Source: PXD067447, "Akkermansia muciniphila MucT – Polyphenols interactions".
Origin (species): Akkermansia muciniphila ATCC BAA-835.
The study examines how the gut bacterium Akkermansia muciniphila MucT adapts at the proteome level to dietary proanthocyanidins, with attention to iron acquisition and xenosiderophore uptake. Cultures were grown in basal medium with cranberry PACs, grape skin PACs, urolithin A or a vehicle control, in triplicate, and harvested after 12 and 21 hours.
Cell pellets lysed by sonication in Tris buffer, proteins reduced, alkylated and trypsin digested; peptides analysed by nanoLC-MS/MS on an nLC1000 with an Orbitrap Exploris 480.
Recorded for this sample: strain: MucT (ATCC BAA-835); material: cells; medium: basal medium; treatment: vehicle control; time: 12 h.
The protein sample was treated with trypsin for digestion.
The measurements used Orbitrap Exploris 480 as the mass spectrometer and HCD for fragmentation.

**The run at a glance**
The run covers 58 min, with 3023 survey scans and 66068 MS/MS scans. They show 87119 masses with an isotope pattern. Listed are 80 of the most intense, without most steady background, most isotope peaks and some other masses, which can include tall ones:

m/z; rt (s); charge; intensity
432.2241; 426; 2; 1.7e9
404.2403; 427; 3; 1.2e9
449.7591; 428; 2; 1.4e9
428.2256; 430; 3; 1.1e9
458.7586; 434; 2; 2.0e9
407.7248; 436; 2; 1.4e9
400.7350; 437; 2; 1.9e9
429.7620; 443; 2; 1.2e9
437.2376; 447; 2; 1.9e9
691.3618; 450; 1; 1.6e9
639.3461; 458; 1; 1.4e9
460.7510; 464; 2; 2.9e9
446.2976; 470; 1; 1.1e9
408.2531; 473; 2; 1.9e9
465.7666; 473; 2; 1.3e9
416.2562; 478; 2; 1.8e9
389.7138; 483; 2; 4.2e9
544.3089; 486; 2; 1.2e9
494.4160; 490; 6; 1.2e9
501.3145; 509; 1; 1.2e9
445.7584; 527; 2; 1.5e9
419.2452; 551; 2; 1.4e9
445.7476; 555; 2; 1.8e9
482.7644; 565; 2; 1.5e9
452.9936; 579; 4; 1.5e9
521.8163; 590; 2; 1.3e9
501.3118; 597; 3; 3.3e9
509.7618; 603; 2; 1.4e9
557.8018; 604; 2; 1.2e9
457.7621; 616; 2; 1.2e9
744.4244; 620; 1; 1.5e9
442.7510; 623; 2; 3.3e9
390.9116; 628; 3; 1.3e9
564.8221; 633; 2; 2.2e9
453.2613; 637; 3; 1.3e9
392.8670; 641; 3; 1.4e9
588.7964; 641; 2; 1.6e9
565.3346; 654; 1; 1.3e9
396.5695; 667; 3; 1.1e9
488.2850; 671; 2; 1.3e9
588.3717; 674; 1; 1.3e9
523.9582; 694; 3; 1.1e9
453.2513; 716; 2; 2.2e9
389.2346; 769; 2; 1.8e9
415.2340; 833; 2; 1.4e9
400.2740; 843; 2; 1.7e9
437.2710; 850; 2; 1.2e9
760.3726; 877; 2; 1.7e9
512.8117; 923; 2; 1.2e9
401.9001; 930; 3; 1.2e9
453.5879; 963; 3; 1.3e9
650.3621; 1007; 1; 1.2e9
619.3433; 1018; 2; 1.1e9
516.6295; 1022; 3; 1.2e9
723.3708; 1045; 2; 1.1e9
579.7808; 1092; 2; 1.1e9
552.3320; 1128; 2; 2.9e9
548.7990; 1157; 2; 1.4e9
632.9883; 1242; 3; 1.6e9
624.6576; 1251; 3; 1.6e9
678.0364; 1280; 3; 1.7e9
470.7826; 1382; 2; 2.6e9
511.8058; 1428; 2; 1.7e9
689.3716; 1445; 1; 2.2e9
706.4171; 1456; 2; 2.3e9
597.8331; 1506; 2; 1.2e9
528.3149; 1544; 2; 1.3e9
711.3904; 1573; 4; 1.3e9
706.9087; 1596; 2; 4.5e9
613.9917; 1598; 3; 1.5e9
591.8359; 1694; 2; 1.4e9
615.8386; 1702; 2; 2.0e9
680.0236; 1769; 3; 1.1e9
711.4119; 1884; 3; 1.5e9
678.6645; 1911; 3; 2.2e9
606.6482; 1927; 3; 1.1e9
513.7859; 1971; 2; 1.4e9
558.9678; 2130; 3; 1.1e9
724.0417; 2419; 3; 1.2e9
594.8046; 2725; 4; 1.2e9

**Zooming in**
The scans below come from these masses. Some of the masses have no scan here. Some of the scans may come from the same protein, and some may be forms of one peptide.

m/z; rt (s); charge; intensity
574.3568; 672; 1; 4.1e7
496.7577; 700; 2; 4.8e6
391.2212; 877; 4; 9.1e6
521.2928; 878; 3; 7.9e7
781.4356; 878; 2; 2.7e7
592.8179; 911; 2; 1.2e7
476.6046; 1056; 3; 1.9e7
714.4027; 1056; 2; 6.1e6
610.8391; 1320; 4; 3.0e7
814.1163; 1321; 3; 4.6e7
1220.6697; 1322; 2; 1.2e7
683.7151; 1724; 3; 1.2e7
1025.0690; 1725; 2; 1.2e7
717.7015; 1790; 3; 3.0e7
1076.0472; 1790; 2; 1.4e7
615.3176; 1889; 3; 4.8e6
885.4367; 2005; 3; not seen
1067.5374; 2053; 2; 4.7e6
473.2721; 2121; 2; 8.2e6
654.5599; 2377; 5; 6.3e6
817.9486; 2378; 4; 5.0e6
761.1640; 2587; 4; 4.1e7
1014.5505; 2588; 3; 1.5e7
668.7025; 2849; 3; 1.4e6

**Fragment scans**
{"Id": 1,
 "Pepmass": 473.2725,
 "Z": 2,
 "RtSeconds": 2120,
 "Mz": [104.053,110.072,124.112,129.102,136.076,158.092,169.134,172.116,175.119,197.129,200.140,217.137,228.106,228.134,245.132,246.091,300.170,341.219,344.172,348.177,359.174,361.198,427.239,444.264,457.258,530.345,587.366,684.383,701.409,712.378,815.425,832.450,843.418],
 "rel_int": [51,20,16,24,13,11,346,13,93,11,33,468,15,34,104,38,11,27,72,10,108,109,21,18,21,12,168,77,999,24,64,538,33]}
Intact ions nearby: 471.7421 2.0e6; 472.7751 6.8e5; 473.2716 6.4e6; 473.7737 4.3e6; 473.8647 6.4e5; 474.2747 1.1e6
Leading candidate: IMNLIWR [moderate] / LMNLIWR [very weak]
Leucine and isoleucine cannot be told apart here.
Source protein: Sodium ion-translocating decarboxylase, beta subunit (Amuc_0204, B2UM99)
Assignments for the leading candidate: 104.053 [imm(M)], 158.092 [y1-NH3], 175.119 [y1], 200.140 [int(NL-CO)], 217.137 [a2], 228.134 [int(NL)], 245.132 [b2], 246.091 [int(MN)], 300.170 [int(IW)], 341.219 [int(NLI)], 344.172 [y2-NH3], 359.174 [b3], 361.198 [y2], 457.258 [y3-NH3], 587.366 [y4], 684.383 [y5-NH3], 701.409 [y5], 815.425 [y6-NH3], 832.450 [y6]

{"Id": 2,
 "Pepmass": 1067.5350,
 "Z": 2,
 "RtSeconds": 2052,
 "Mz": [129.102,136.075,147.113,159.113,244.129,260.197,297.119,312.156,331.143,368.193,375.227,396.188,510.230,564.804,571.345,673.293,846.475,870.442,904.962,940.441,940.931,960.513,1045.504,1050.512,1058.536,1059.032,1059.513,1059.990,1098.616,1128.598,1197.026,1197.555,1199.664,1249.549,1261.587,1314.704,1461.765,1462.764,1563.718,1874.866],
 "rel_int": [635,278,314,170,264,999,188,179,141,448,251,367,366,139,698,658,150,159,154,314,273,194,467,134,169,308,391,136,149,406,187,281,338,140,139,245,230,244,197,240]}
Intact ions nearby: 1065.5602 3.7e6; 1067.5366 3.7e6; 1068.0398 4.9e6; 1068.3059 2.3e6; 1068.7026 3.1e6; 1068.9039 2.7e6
Leading candidate: [Gln->pyro-Glu]-QQGVNYFDTSGNRIPVDLK [very strong]
Source protein: Sodium ion-translocating decarboxylase, beta subunit (Amuc_0204, B2UM99)
Assignments: 129.102 [y1-H2O], 136.075 [imm(Y)], 147.113 [y1], 260.197 [y2], 297.119 [b3], 312.156 [int(PVD)], 368.193 [a4], 375.227 [y3], 396.188 [b4], 510.230 [b5], 571.345 [y5], 673.293 [b6], 1058.536 [prec-H2O 2+], 1059.032 [prec-H2O 2+ iso1], 1098.616 [y10], 1199.664 [y11], 1314.704 [y12], 1461.765 [y13], 1462.764 [y13 iso1], 1563.718 [b14], 1874.866 [b17]

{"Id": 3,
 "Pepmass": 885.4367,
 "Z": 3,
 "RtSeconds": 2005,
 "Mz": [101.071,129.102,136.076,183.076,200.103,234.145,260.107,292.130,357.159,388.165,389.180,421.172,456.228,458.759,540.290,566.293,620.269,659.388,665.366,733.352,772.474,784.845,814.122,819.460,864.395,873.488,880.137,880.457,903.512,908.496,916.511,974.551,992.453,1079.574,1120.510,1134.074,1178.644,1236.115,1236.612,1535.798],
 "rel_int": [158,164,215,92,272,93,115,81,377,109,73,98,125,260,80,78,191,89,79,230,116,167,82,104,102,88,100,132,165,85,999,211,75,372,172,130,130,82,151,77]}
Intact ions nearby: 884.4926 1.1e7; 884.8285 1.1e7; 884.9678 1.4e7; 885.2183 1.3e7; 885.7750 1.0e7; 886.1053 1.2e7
Leading candidate: AQYQEIMQQPMQVYPGSQLTVSK [very strong]
Source protein: Sodium ion-translocating decarboxylase, beta subunit (Amuc_0204, B2UM99)
Assignments: 101.071 [imm(Q)], 129.102 [y1-H2O], 136.076 [imm(Y)], 183.076 [b2-NH3], 200.103 [b2], 234.145 [y2], 260.107 [int(MQ)], 292.130 [int(QY)], 357.159 [int(QPM)], 388.165 [int(MQQ)], 421.172 [int(YQE)], 456.228 [int(PMQV)], 458.759 [y9 2+], 540.290 [y10 2+], 620.269 [b5], 733.352 [b6], 819.460 [y8], 864.395 [b7], 916.511 [y9], 992.453 [b8], 1079.574 [y10], 1120.510 [b9], 1178.644 [y11]

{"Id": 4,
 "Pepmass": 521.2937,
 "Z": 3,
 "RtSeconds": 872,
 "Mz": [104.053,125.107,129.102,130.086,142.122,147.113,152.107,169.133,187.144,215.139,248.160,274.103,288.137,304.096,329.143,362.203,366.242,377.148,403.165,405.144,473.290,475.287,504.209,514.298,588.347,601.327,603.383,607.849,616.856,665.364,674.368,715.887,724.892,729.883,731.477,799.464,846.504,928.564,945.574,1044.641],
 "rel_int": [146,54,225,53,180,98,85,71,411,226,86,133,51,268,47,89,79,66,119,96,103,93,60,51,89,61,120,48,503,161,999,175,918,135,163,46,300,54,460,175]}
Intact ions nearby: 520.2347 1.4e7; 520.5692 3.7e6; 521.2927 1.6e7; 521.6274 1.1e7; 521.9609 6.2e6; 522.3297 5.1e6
Leading candidate: LTDGMVVDKKLNTK [very strong]
Source protein: Glycoside hydrolase family 31 (Amuc_1008, B2UQU9)
Assignments: 104.053 [imm(M)], 129.102 [y1-H2O], 130.086 [y1-NH3], 147.113 [y1], 187.144 [a2], 215.139 [b2], 248.160 [y2], 274.103 [int(TDG)], 288.137 [int(GMV)], 304.096 [int(DGM)], 362.203 [y3], 366.242 [y6 2+], 403.165 [int(DGMV)], 405.144 [int(TDGM)], 473.290 [y8 2+], 475.287 [y4], 588.347 [y10 2+], 603.383 [y5], 607.849 [y11-H2O 2+], 616.856 [y11 2+], 665.364 [y12-H2O 2+], 674.368 [y12 2+], 715.887 [y13-H2O 2+], 724.892 [y13 2+], 731.477 [y6], 846.504 [y7], 945.574 [y8], 1044.641 [y9]

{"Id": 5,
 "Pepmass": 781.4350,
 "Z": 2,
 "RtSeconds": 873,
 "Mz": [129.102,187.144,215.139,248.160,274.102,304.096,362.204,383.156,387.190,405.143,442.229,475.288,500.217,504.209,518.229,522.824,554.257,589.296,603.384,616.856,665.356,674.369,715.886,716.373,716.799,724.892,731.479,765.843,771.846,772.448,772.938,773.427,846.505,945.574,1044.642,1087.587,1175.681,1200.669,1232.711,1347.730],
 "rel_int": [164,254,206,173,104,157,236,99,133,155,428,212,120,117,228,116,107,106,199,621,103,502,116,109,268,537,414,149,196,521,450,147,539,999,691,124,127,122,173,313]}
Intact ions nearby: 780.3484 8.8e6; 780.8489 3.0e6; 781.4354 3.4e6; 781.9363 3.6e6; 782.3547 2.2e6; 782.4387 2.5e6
Same neutral mass as scan 4, in a different charge state and at about the same time. Shared peaks include that scan's y5, y6, y7, y8, y9, y11 2+, y12 2+ and y13 2+.
Leading candidate: LTDGMVVDKKLNTK [very strong]
Source protein: Glycoside hydrolase family 31 (Amuc_1008, B2UQU9)
Assignments: 129.102 [y1-H2O], 187.144 [a2], 215.139 [b2], 248.160 [y2], 274.102 [int(TDG)], 304.096 [int(DGM)], 362.204 [y3], 387.190 [b4], 405.143 [int(TDGM)], 475.288 [y4], 500.217 [b5-H2O], 518.229 [b5], 522.824 [y9 2+], 603.384 [y5], 616.856 [y11 2+], 674.369 [y12 2+], 715.886 [y13-H2O 2+], 724.892 [y13 2+], 731.479 [y6], 846.505 [y7], 945.574 [y8], 1044.642 [y9], 1087.587 [b10], 1175.681 [y10], 1200.669 [b11], 1232.711 [y11], 1347.730 [y12]

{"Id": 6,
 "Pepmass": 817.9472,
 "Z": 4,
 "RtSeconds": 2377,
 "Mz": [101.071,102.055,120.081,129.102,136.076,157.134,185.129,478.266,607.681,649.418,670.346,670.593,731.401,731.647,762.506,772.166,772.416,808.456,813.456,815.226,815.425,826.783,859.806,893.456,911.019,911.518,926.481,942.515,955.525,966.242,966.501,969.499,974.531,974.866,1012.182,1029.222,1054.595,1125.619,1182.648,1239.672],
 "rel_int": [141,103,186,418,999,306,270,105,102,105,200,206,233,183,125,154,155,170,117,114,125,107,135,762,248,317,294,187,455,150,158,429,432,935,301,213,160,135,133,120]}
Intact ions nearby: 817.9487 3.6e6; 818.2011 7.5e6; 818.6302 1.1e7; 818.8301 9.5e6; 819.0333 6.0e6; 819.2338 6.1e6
Leading candidate: ALYPTFVNIGDKEPVEGTSELFVLKFKAR [strong]
Source protein: Glycoside hydrolase family 31 (Amuc_1008, B2UQU9)
Assignments: 102.055 [imm(E)], 120.081 [imm(F)], 136.076 [imm(Y)], 157.134 [a2], 185.129 [b2], 607.681 [y16 3+], 649.418 [y5], 762.506 [y6], 813.456 [prec-H2O 4+], 911.019 [y16 2+], 911.518 [y16 2+ iso1], 966.501 [b18 2+], 974.531 [y26 3+], 974.866 [y26 3+ iso1], 1125.619 [y20 2+]

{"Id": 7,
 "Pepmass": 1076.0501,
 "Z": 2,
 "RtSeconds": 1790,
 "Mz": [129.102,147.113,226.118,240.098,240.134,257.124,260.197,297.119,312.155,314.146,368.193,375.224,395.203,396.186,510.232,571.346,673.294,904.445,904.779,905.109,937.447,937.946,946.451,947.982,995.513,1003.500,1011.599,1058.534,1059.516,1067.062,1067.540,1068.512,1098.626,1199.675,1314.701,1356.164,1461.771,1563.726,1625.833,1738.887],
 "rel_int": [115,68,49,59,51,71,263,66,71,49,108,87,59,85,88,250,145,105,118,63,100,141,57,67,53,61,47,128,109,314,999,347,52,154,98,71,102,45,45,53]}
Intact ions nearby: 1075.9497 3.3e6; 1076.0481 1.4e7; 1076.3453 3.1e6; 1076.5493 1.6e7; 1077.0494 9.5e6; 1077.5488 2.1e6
Compared with scan 2, this peptide measures about 17.03 Da heavier. The peaks in common include scan 2's y1, y2, y3, y5, y10, y11, y12 and y13. Moved by the same mass: that scan's b3 to 314.146.
Leading candidate: QQGVNYFDTSGNRIPVDLK [very strong]
Source protein: Sodium ion-translocating decarboxylase, beta subunit (Amuc_0204, B2UM99)
Assignments: 129.102 [y1-H2O], 147.113 [y1], 240.098 [b2-NH3], 257.124 [b2], 260.197 [y2], 297.119 [b3-NH3], 312.155 [int(PVD)], 314.146 [b3], 375.224 [y3], 395.203 [b4-H2O], 396.186 [b4-NH3], 510.232 [b5-NH3], 571.346 [y5], 673.294 [b6-NH3], 937.447 [b17-H2O 2+], 937.946 [b17-NH3 2+], 946.451 [b17 2+], 947.982 [y17 2+], 1003.500 [y18-NH3 2+], 1011.599 [y9], 1067.540 [prec-NH3 2+], 1098.626 [y10], 1199.675 [y11], 1314.701 [y12], 1461.771 [y13], 1563.726 [b14-NH3], 1738.887 [y15]

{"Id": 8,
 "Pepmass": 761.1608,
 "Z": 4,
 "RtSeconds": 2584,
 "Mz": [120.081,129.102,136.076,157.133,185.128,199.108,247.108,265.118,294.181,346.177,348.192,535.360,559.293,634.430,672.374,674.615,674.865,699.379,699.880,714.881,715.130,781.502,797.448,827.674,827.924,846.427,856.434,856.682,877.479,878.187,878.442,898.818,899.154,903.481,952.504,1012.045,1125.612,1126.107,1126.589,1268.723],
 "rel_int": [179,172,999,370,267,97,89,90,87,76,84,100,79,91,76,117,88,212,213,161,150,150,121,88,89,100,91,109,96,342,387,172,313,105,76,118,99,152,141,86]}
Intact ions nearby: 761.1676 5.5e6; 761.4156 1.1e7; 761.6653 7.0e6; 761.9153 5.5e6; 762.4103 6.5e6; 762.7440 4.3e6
Compared with scan 6, the neutral mass is about 227.15 Da lighter. Shared peaks include that scan's b2. Shifted by that mass, divided by the ion's charge: scan 6's y6 to 535.360 (y4 here), y16 2+ to 797.448 (y14 2+ here), y20 2+ to 1012.045 (y18 2+ here), y26 3+ to 898.818 (y24 3+ here).
Leading candidate: ALYPTFVNIGDKEPVEGTSELFVLKFK [strong]
Source protein: Glycoside hydrolase family 31 (Amuc_1008, B2UQU9)
Assignments: 120.081 [imm(F)], 129.102 [y1-H2O], 136.076 [imm(Y)], 157.133 [a2], 185.128 [b2], 199.108 [int(PT)], 294.181 [y2], 346.177 [int(PTF)], 348.192 [b3], 535.360 [y4], 634.430 [y5], 672.374 [int(PTFVNI)], 715.130 [y25 4+], 781.502 [y6], 797.448 [y14 2+], 898.818 [y24 3+], 899.154 [y24 3+ iso1], 1012.045 [y18 2+], 1125.612 [y20 2+], 1126.107 [y20 2+ iso1], 1268.723 [y11]

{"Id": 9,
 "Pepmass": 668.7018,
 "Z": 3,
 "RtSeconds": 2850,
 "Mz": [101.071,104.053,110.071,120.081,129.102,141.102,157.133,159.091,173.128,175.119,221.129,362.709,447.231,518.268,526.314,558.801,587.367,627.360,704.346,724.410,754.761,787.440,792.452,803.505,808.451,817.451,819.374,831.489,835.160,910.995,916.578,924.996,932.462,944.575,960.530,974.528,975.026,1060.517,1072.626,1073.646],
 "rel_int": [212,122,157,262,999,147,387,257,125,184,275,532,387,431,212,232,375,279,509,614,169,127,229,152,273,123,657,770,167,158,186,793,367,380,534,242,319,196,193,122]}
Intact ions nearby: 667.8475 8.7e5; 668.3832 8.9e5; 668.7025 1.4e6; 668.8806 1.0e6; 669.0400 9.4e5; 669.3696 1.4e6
Leading candidate: GFRIIPFIQLDWAGNTR [very strong]
Source protein: Uncharacterized protein (Amuc_1743, B2UMK5)
Assignments: 101.071 [imm(Q)], 120.081 [imm(F)], 159.091 [imm(W)], 175.119 [y1], 447.231 [y4], 518.268 [y5], 587.367 [b5], 704.346 [y6], 819.374 [y7], 831.489 [b7], 916.578 [a8], 932.462 [y8], 944.575 [b8], 1060.517 [y9], 1072.626 [b9]

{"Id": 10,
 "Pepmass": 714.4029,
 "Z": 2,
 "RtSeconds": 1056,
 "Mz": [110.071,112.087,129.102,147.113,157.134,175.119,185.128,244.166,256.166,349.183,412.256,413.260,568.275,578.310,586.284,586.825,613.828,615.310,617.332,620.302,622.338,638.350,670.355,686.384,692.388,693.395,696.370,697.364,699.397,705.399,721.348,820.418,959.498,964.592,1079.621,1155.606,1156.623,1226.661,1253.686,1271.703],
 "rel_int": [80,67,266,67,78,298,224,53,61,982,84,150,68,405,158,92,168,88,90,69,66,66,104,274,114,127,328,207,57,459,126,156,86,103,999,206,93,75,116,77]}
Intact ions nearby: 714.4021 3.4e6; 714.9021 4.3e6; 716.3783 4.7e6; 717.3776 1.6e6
Leading candidate: LAAPVRVTGVDSSR [very strong]
Source protein: Uncharacterized protein (Amuc_1743, B2UMK5)
Assignments: 112.087 [imm(R-NH3)], 157.134 [a2], 175.119 [y1], 185.128 [b2], 256.166 [b3], 349.183 [y3], 578.310 [y11-NH3 2+], 586.825 [y11 2+], 613.828 [y12-NH3 2+], 620.302 [y6], 622.338 [y12 2+], 705.399 [prec-H2O 2+], 721.348 [y7], 820.418 [y8], 959.498 [y9-NH3], 964.592 [b10], 1079.621 [b11], 1155.606 [y11-NH3], 1253.686 [b13]

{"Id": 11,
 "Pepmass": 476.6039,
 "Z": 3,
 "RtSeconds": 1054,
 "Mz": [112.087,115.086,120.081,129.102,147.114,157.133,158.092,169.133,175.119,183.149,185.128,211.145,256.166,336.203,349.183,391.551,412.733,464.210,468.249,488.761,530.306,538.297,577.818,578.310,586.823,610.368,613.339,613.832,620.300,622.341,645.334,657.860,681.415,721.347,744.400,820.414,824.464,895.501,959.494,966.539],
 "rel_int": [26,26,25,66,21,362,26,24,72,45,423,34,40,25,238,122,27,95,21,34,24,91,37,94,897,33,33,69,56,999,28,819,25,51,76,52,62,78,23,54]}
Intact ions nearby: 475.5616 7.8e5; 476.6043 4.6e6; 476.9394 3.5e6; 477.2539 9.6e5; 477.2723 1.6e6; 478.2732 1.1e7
Same neutral mass as scan 10, in a different charge state and at about the same time. The peaks in common include that scan's b3, y1, y3, y6, y7, y8, y11 2+ and y12 2+.
Leading candidate: LAAPVRVTGVDSSR [very strong]
Source protein: Uncharacterized protein (Amuc_1743, B2UMK5)
Assignments: 112.087 [imm(R-NH3)], 157.133 [a2], 158.092 [y1-NH3], 175.119 [y1], 185.128 [b2], 256.166 [b3], 349.183 [y3], 391.551 [y11 3+], 464.210 [y4], 488.761 [y9 2+], 538.297 [y10 2+], 577.818 [y11-H2O 2+], 578.310 [y11-NH3 2+], 586.823 [y11 2+], 610.368 [int(PVRVTG)], 613.339 [y12-H2O 2+], 613.832 [y12-NH3 2+], 620.300 [y6], 622.341 [y12 2+], 657.860 [y13 2+], 721.347 [y7], 820.414 [y8], 959.494 [y9-NH3]

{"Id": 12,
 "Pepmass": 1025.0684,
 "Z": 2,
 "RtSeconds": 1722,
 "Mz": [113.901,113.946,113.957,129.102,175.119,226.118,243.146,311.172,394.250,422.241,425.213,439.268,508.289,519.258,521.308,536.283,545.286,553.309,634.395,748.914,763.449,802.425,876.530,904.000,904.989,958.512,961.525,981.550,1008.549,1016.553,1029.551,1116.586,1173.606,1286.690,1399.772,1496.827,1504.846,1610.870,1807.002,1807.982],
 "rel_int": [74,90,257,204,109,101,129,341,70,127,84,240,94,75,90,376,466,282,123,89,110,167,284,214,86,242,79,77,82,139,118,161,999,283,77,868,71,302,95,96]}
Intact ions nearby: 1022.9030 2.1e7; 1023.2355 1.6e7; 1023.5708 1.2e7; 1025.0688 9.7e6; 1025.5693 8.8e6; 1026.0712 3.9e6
Leading candidate: KNPVNPLIGSAGVSAVPMAAR [very strong]
Source protein: Sodium ion-translocating decarboxylase, beta subunit (Amuc_0204, B2UM99)
Assignments: 175.119 [y1], 226.118 [b2-NH3], 243.146 [b2], 311.172 [int(NPV)], 422.241 [b4-NH3], 425.213 [int(NPVN)], 439.268 [b4], 521.308 [int(PVNPL)], 536.283 [b5-NH3], 545.286 [y5], 553.309 [b5], 634.395 [int(PVNPLI)], 748.914 [y16 2+], 763.449 [b7], 802.425 [y8], 876.530 [b8], 904.000 [y19 2+], 958.512 [y10], 1016.553 [prec-NH3 2+], 1029.551 [y11], 1116.586 [y12], 1173.606 [y13], 1286.690 [y14], 1399.772 [y15], 1496.827 [y16], 1504.846 [b16], 1610.870 [y17], 1807.002 [y19]

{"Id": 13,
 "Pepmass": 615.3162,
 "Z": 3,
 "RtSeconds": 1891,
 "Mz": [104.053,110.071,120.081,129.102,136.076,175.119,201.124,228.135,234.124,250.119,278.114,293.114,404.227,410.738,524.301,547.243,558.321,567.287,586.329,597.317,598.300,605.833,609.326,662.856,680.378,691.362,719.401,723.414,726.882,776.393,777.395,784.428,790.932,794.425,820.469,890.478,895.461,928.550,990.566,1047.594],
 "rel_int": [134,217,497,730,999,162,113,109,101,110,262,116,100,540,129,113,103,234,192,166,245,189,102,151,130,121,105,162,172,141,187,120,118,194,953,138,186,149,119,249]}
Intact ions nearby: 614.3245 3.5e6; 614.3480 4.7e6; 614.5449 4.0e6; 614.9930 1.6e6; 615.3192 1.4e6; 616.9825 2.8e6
Leading candidate: GGYELNYGGLPGYLSKR [very strong]
Source protein: Uncharacterized protein (Amuc_1743, B2UMK5)
Assignments: 136.076 [imm(Y)], 175.119 [y1], 201.124 [int(LS)], 228.135 [int(LN)], 250.119 [a3], 278.114 [b3], 293.114 [int(YE)], 410.738 [y7 2+], 524.301 [y10 2+], 597.317 [y11-NH3 2+], 605.833 [y11 2+], 662.856 [y12 2+], 719.401 [y13 2+], 723.414 [y6], 820.469 [y7], 990.566 [y9], 1047.594 [y10]

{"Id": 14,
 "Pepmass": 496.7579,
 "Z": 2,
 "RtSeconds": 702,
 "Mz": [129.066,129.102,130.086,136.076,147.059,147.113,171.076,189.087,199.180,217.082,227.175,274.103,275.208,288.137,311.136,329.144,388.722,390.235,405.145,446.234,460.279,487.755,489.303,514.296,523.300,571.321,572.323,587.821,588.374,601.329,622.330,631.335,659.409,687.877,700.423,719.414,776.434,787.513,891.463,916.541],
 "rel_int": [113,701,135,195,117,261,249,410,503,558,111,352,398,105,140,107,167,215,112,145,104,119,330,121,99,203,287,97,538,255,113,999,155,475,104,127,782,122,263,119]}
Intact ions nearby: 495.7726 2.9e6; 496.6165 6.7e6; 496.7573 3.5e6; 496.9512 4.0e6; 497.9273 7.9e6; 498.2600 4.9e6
Leading candidate: TDGMVVDKK [very strong]
Source protein: Glycoside hydrolase family 31 (Amuc_1008, B2UQU9)
Assignments: 129.102 [y1-H2O], 130.086 [y1-NH3], 147.113 [y1], 189.087 [a2], 217.082 [b2], 274.103 [b3], 275.208 [y2], 288.137 [int(GMV)], 388.722 [y7 2+], 390.235 [y3], 405.145 [b4], 446.234 [y8 2+], 487.755 [prec-H2O 2+], 489.303 [y4], 588.374 [y5], 719.414 [y6], 776.434 [y7], 891.463 [y8]

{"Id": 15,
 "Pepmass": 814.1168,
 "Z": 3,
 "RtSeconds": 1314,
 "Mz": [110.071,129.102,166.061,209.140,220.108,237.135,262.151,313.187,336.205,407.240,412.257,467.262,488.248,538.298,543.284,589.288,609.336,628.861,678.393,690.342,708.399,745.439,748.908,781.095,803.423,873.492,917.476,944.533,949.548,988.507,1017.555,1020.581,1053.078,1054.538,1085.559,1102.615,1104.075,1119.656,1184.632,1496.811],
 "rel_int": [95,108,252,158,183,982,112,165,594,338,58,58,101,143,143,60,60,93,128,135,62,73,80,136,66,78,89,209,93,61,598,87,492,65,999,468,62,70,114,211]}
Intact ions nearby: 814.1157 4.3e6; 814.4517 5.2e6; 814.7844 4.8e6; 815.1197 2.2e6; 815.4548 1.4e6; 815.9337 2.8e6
Leading candidate: VHVAPLQQAPSKVPANLTTPESR [very strong]
Source protein: Sodium ion-translocating decarboxylase, beta subunit (Amuc_0204, B2UM99)
Assignments: 110.071 [imm(H)], 209.140 [a2], 237.135 [b2], 262.151 [y2], 313.187 [int(PSK)], 336.205 [b3], 407.240 [b4], 412.257 [int(PSKV)], 467.262 [int(PLQQ)], 488.248 [y4], 538.298 [int(PLQQA)], 543.284 [y10 2+], 589.288 [y5], 628.861 [b12 2+], 678.393 [b13 2+], 690.342 [y6], 745.439 [b7], 748.908 [y14 2+], 781.095 [y22 3+], 803.423 [y7], 873.492 [b8], 917.476 [y8], 944.533 [b9], 988.507 [y9], 1017.555 [y19 2+], 1053.078 [y20 2+], 1085.559 [y10], 1102.615 [y21 2+], 1184.632 [y11], 1496.811 [y14]

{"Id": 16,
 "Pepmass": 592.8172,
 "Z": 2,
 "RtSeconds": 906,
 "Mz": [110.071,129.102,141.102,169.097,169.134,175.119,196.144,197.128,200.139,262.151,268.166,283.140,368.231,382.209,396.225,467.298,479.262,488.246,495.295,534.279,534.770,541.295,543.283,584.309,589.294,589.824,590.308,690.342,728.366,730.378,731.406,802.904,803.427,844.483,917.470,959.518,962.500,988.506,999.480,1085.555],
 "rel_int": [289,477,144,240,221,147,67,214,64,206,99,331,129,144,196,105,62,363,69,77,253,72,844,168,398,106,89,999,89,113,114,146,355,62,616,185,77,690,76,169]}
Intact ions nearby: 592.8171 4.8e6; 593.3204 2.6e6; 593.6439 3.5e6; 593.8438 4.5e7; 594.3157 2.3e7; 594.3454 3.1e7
Relative to scan 15, this peptide measures about 1255.71 Da lighter. The peaks in common include scan 15's y4, y5, y6, y7, y8, y9, y10 and y10 2+.
Leading candidate: VPANLTTPESR [very strong]
Source protein: Sodium ion-translocating decarboxylase, beta subunit (Amuc_0204, B2UM99)
Assignments: 141.102 [int(PA-CO)], 169.097 [int(PA)], 169.134 [a2], 175.119 [y1], 197.128 [b2], 262.151 [y2], 268.166 [b3], 283.140 [int(PAN)], 382.209 [b4], 396.225 [int(PANL)], 467.298 [a5], 488.246 [y4], 495.295 [b5], 534.279 [y10-H2O 2+], 534.770 [y10-NH3 2+], 543.283 [y10 2+], 584.309 [prec-NH3 2+], 589.294 [y5], 690.342 [y6], 803.427 [y7], 917.470 [y8], 988.506 [y9], 1085.555 [y10]

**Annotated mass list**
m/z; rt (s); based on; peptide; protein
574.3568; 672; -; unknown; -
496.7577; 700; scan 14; TDGMVVDKK; Glycoside hydrolase family 31 (B2UQU9)
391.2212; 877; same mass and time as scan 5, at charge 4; LTDGMVVDKKLNTK; Glycoside hydrolase family 31 (B2UQU9)
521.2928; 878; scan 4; LTDGMVVDKKLNTK; Glycoside hydrolase family 31 (B2UQU9)
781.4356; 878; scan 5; LTDGMVVDKKLNTK; Glycoside hydrolase family 31 (B2UQU9)
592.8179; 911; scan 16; VPANLTTPESR; Sodium ion-translocating decarboxylase, beta subunit (B2UM99)
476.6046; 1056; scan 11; LAAPVRVTGVDSSR; Uncharacterized protein (B2UMK5)
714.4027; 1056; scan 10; LAAPVRVTGVDSSR; Uncharacterized protein (B2UMK5)
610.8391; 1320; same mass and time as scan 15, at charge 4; VHVAPLQQAPSKVPANLTTPESR; Sodium ion-translocating decarboxylase, beta subunit (B2UM99)
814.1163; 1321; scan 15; VHVAPLQQAPSKVPANLTTPESR; Sodium ion-translocating decarboxylase, beta subunit (B2UM99)
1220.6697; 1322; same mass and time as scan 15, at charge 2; VHVAPLQQAPSKVPANLTTPESR; Sodium ion-translocating decarboxylase, beta subunit (B2UM99)
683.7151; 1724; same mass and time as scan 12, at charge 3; KNPVNPLIGSAGVSAVPMAAR; Sodium ion-translocating decarboxylase, beta subunit (B2UM99)
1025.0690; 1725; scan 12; KNPVNPLIGSAGVSAVPMAAR; Sodium ion-translocating decarboxylase, beta subunit (B2UM99)
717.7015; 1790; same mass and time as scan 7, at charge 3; QQGVNYFDTSGNRIPVDLK; Sodium ion-translocating decarboxylase, beta subunit (B2UM99)
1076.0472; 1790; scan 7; QQGVNYFDTSGNRIPVDLK; Sodium ion-translocating decarboxylase, beta subunit (B2UM99)
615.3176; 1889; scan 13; GGYELNYGGLPGYLSKR; Uncharacterized protein (B2UMK5)
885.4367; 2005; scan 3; AQYQEIMQQPMQVYPGSQLTVSK; Sodium ion-translocating decarboxylase, beta subunit (B2UM99)
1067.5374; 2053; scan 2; [Gln->pyro-Glu]-QQGVNYFDTSGNRIPVDLK; Sodium ion-translocating decarboxylase, beta subunit (B2UM99)
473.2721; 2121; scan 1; IMNLIWR (I or L uncertain); Sodium ion-translocating decarboxylase, beta subunit (B2UM99)
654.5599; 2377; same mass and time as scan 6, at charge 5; ALYPTFVNIGDKEPVEGTSELFVLKFKAR; Glycoside hydrolase family 31 (B2UQU9)
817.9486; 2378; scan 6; ALYPTFVNIGDKEPVEGTSELFVLKFKAR; Glycoside hydrolase family 31 (B2UQU9)
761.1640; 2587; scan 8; ALYPTFVNIGDKEPVEGTSELFVLKFK; Glycoside hydrolase family 31 (B2UQU9)
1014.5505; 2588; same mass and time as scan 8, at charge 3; ALYPTFVNIGDKEPVEGTSELFVLKFK; Glycoside hydrolase family 31 (B2UQU9)
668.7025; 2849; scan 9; GFRIIPFIQLDWAGNTR; Uncharacterized protein (B2UMK5)

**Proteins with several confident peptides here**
- Scans 1, 2, 3, 7, 12, 15 and 16: 6 peptides of Sodium ion-translocating decarboxylase, beta subunit (Amuc_0204, B2UM99). These scans cover residues 95-140, 198-216 and 484-511 of its 554 residues.
- Scans 4, 5, 6, 8 and 14: 4 peptides of Glycoside hydrolase family 31 (Amuc_1008, B2UQU9). These scans cover residues 1259-1287 and 1296-1309 of its 1311 residues.
- Scans 9, 10, 11 and 13: 3 peptides of Uncharacterized protein (Amuc_1743, B2UMK5). These scans cover residues 121-137 and 225-255 of its 282 residues.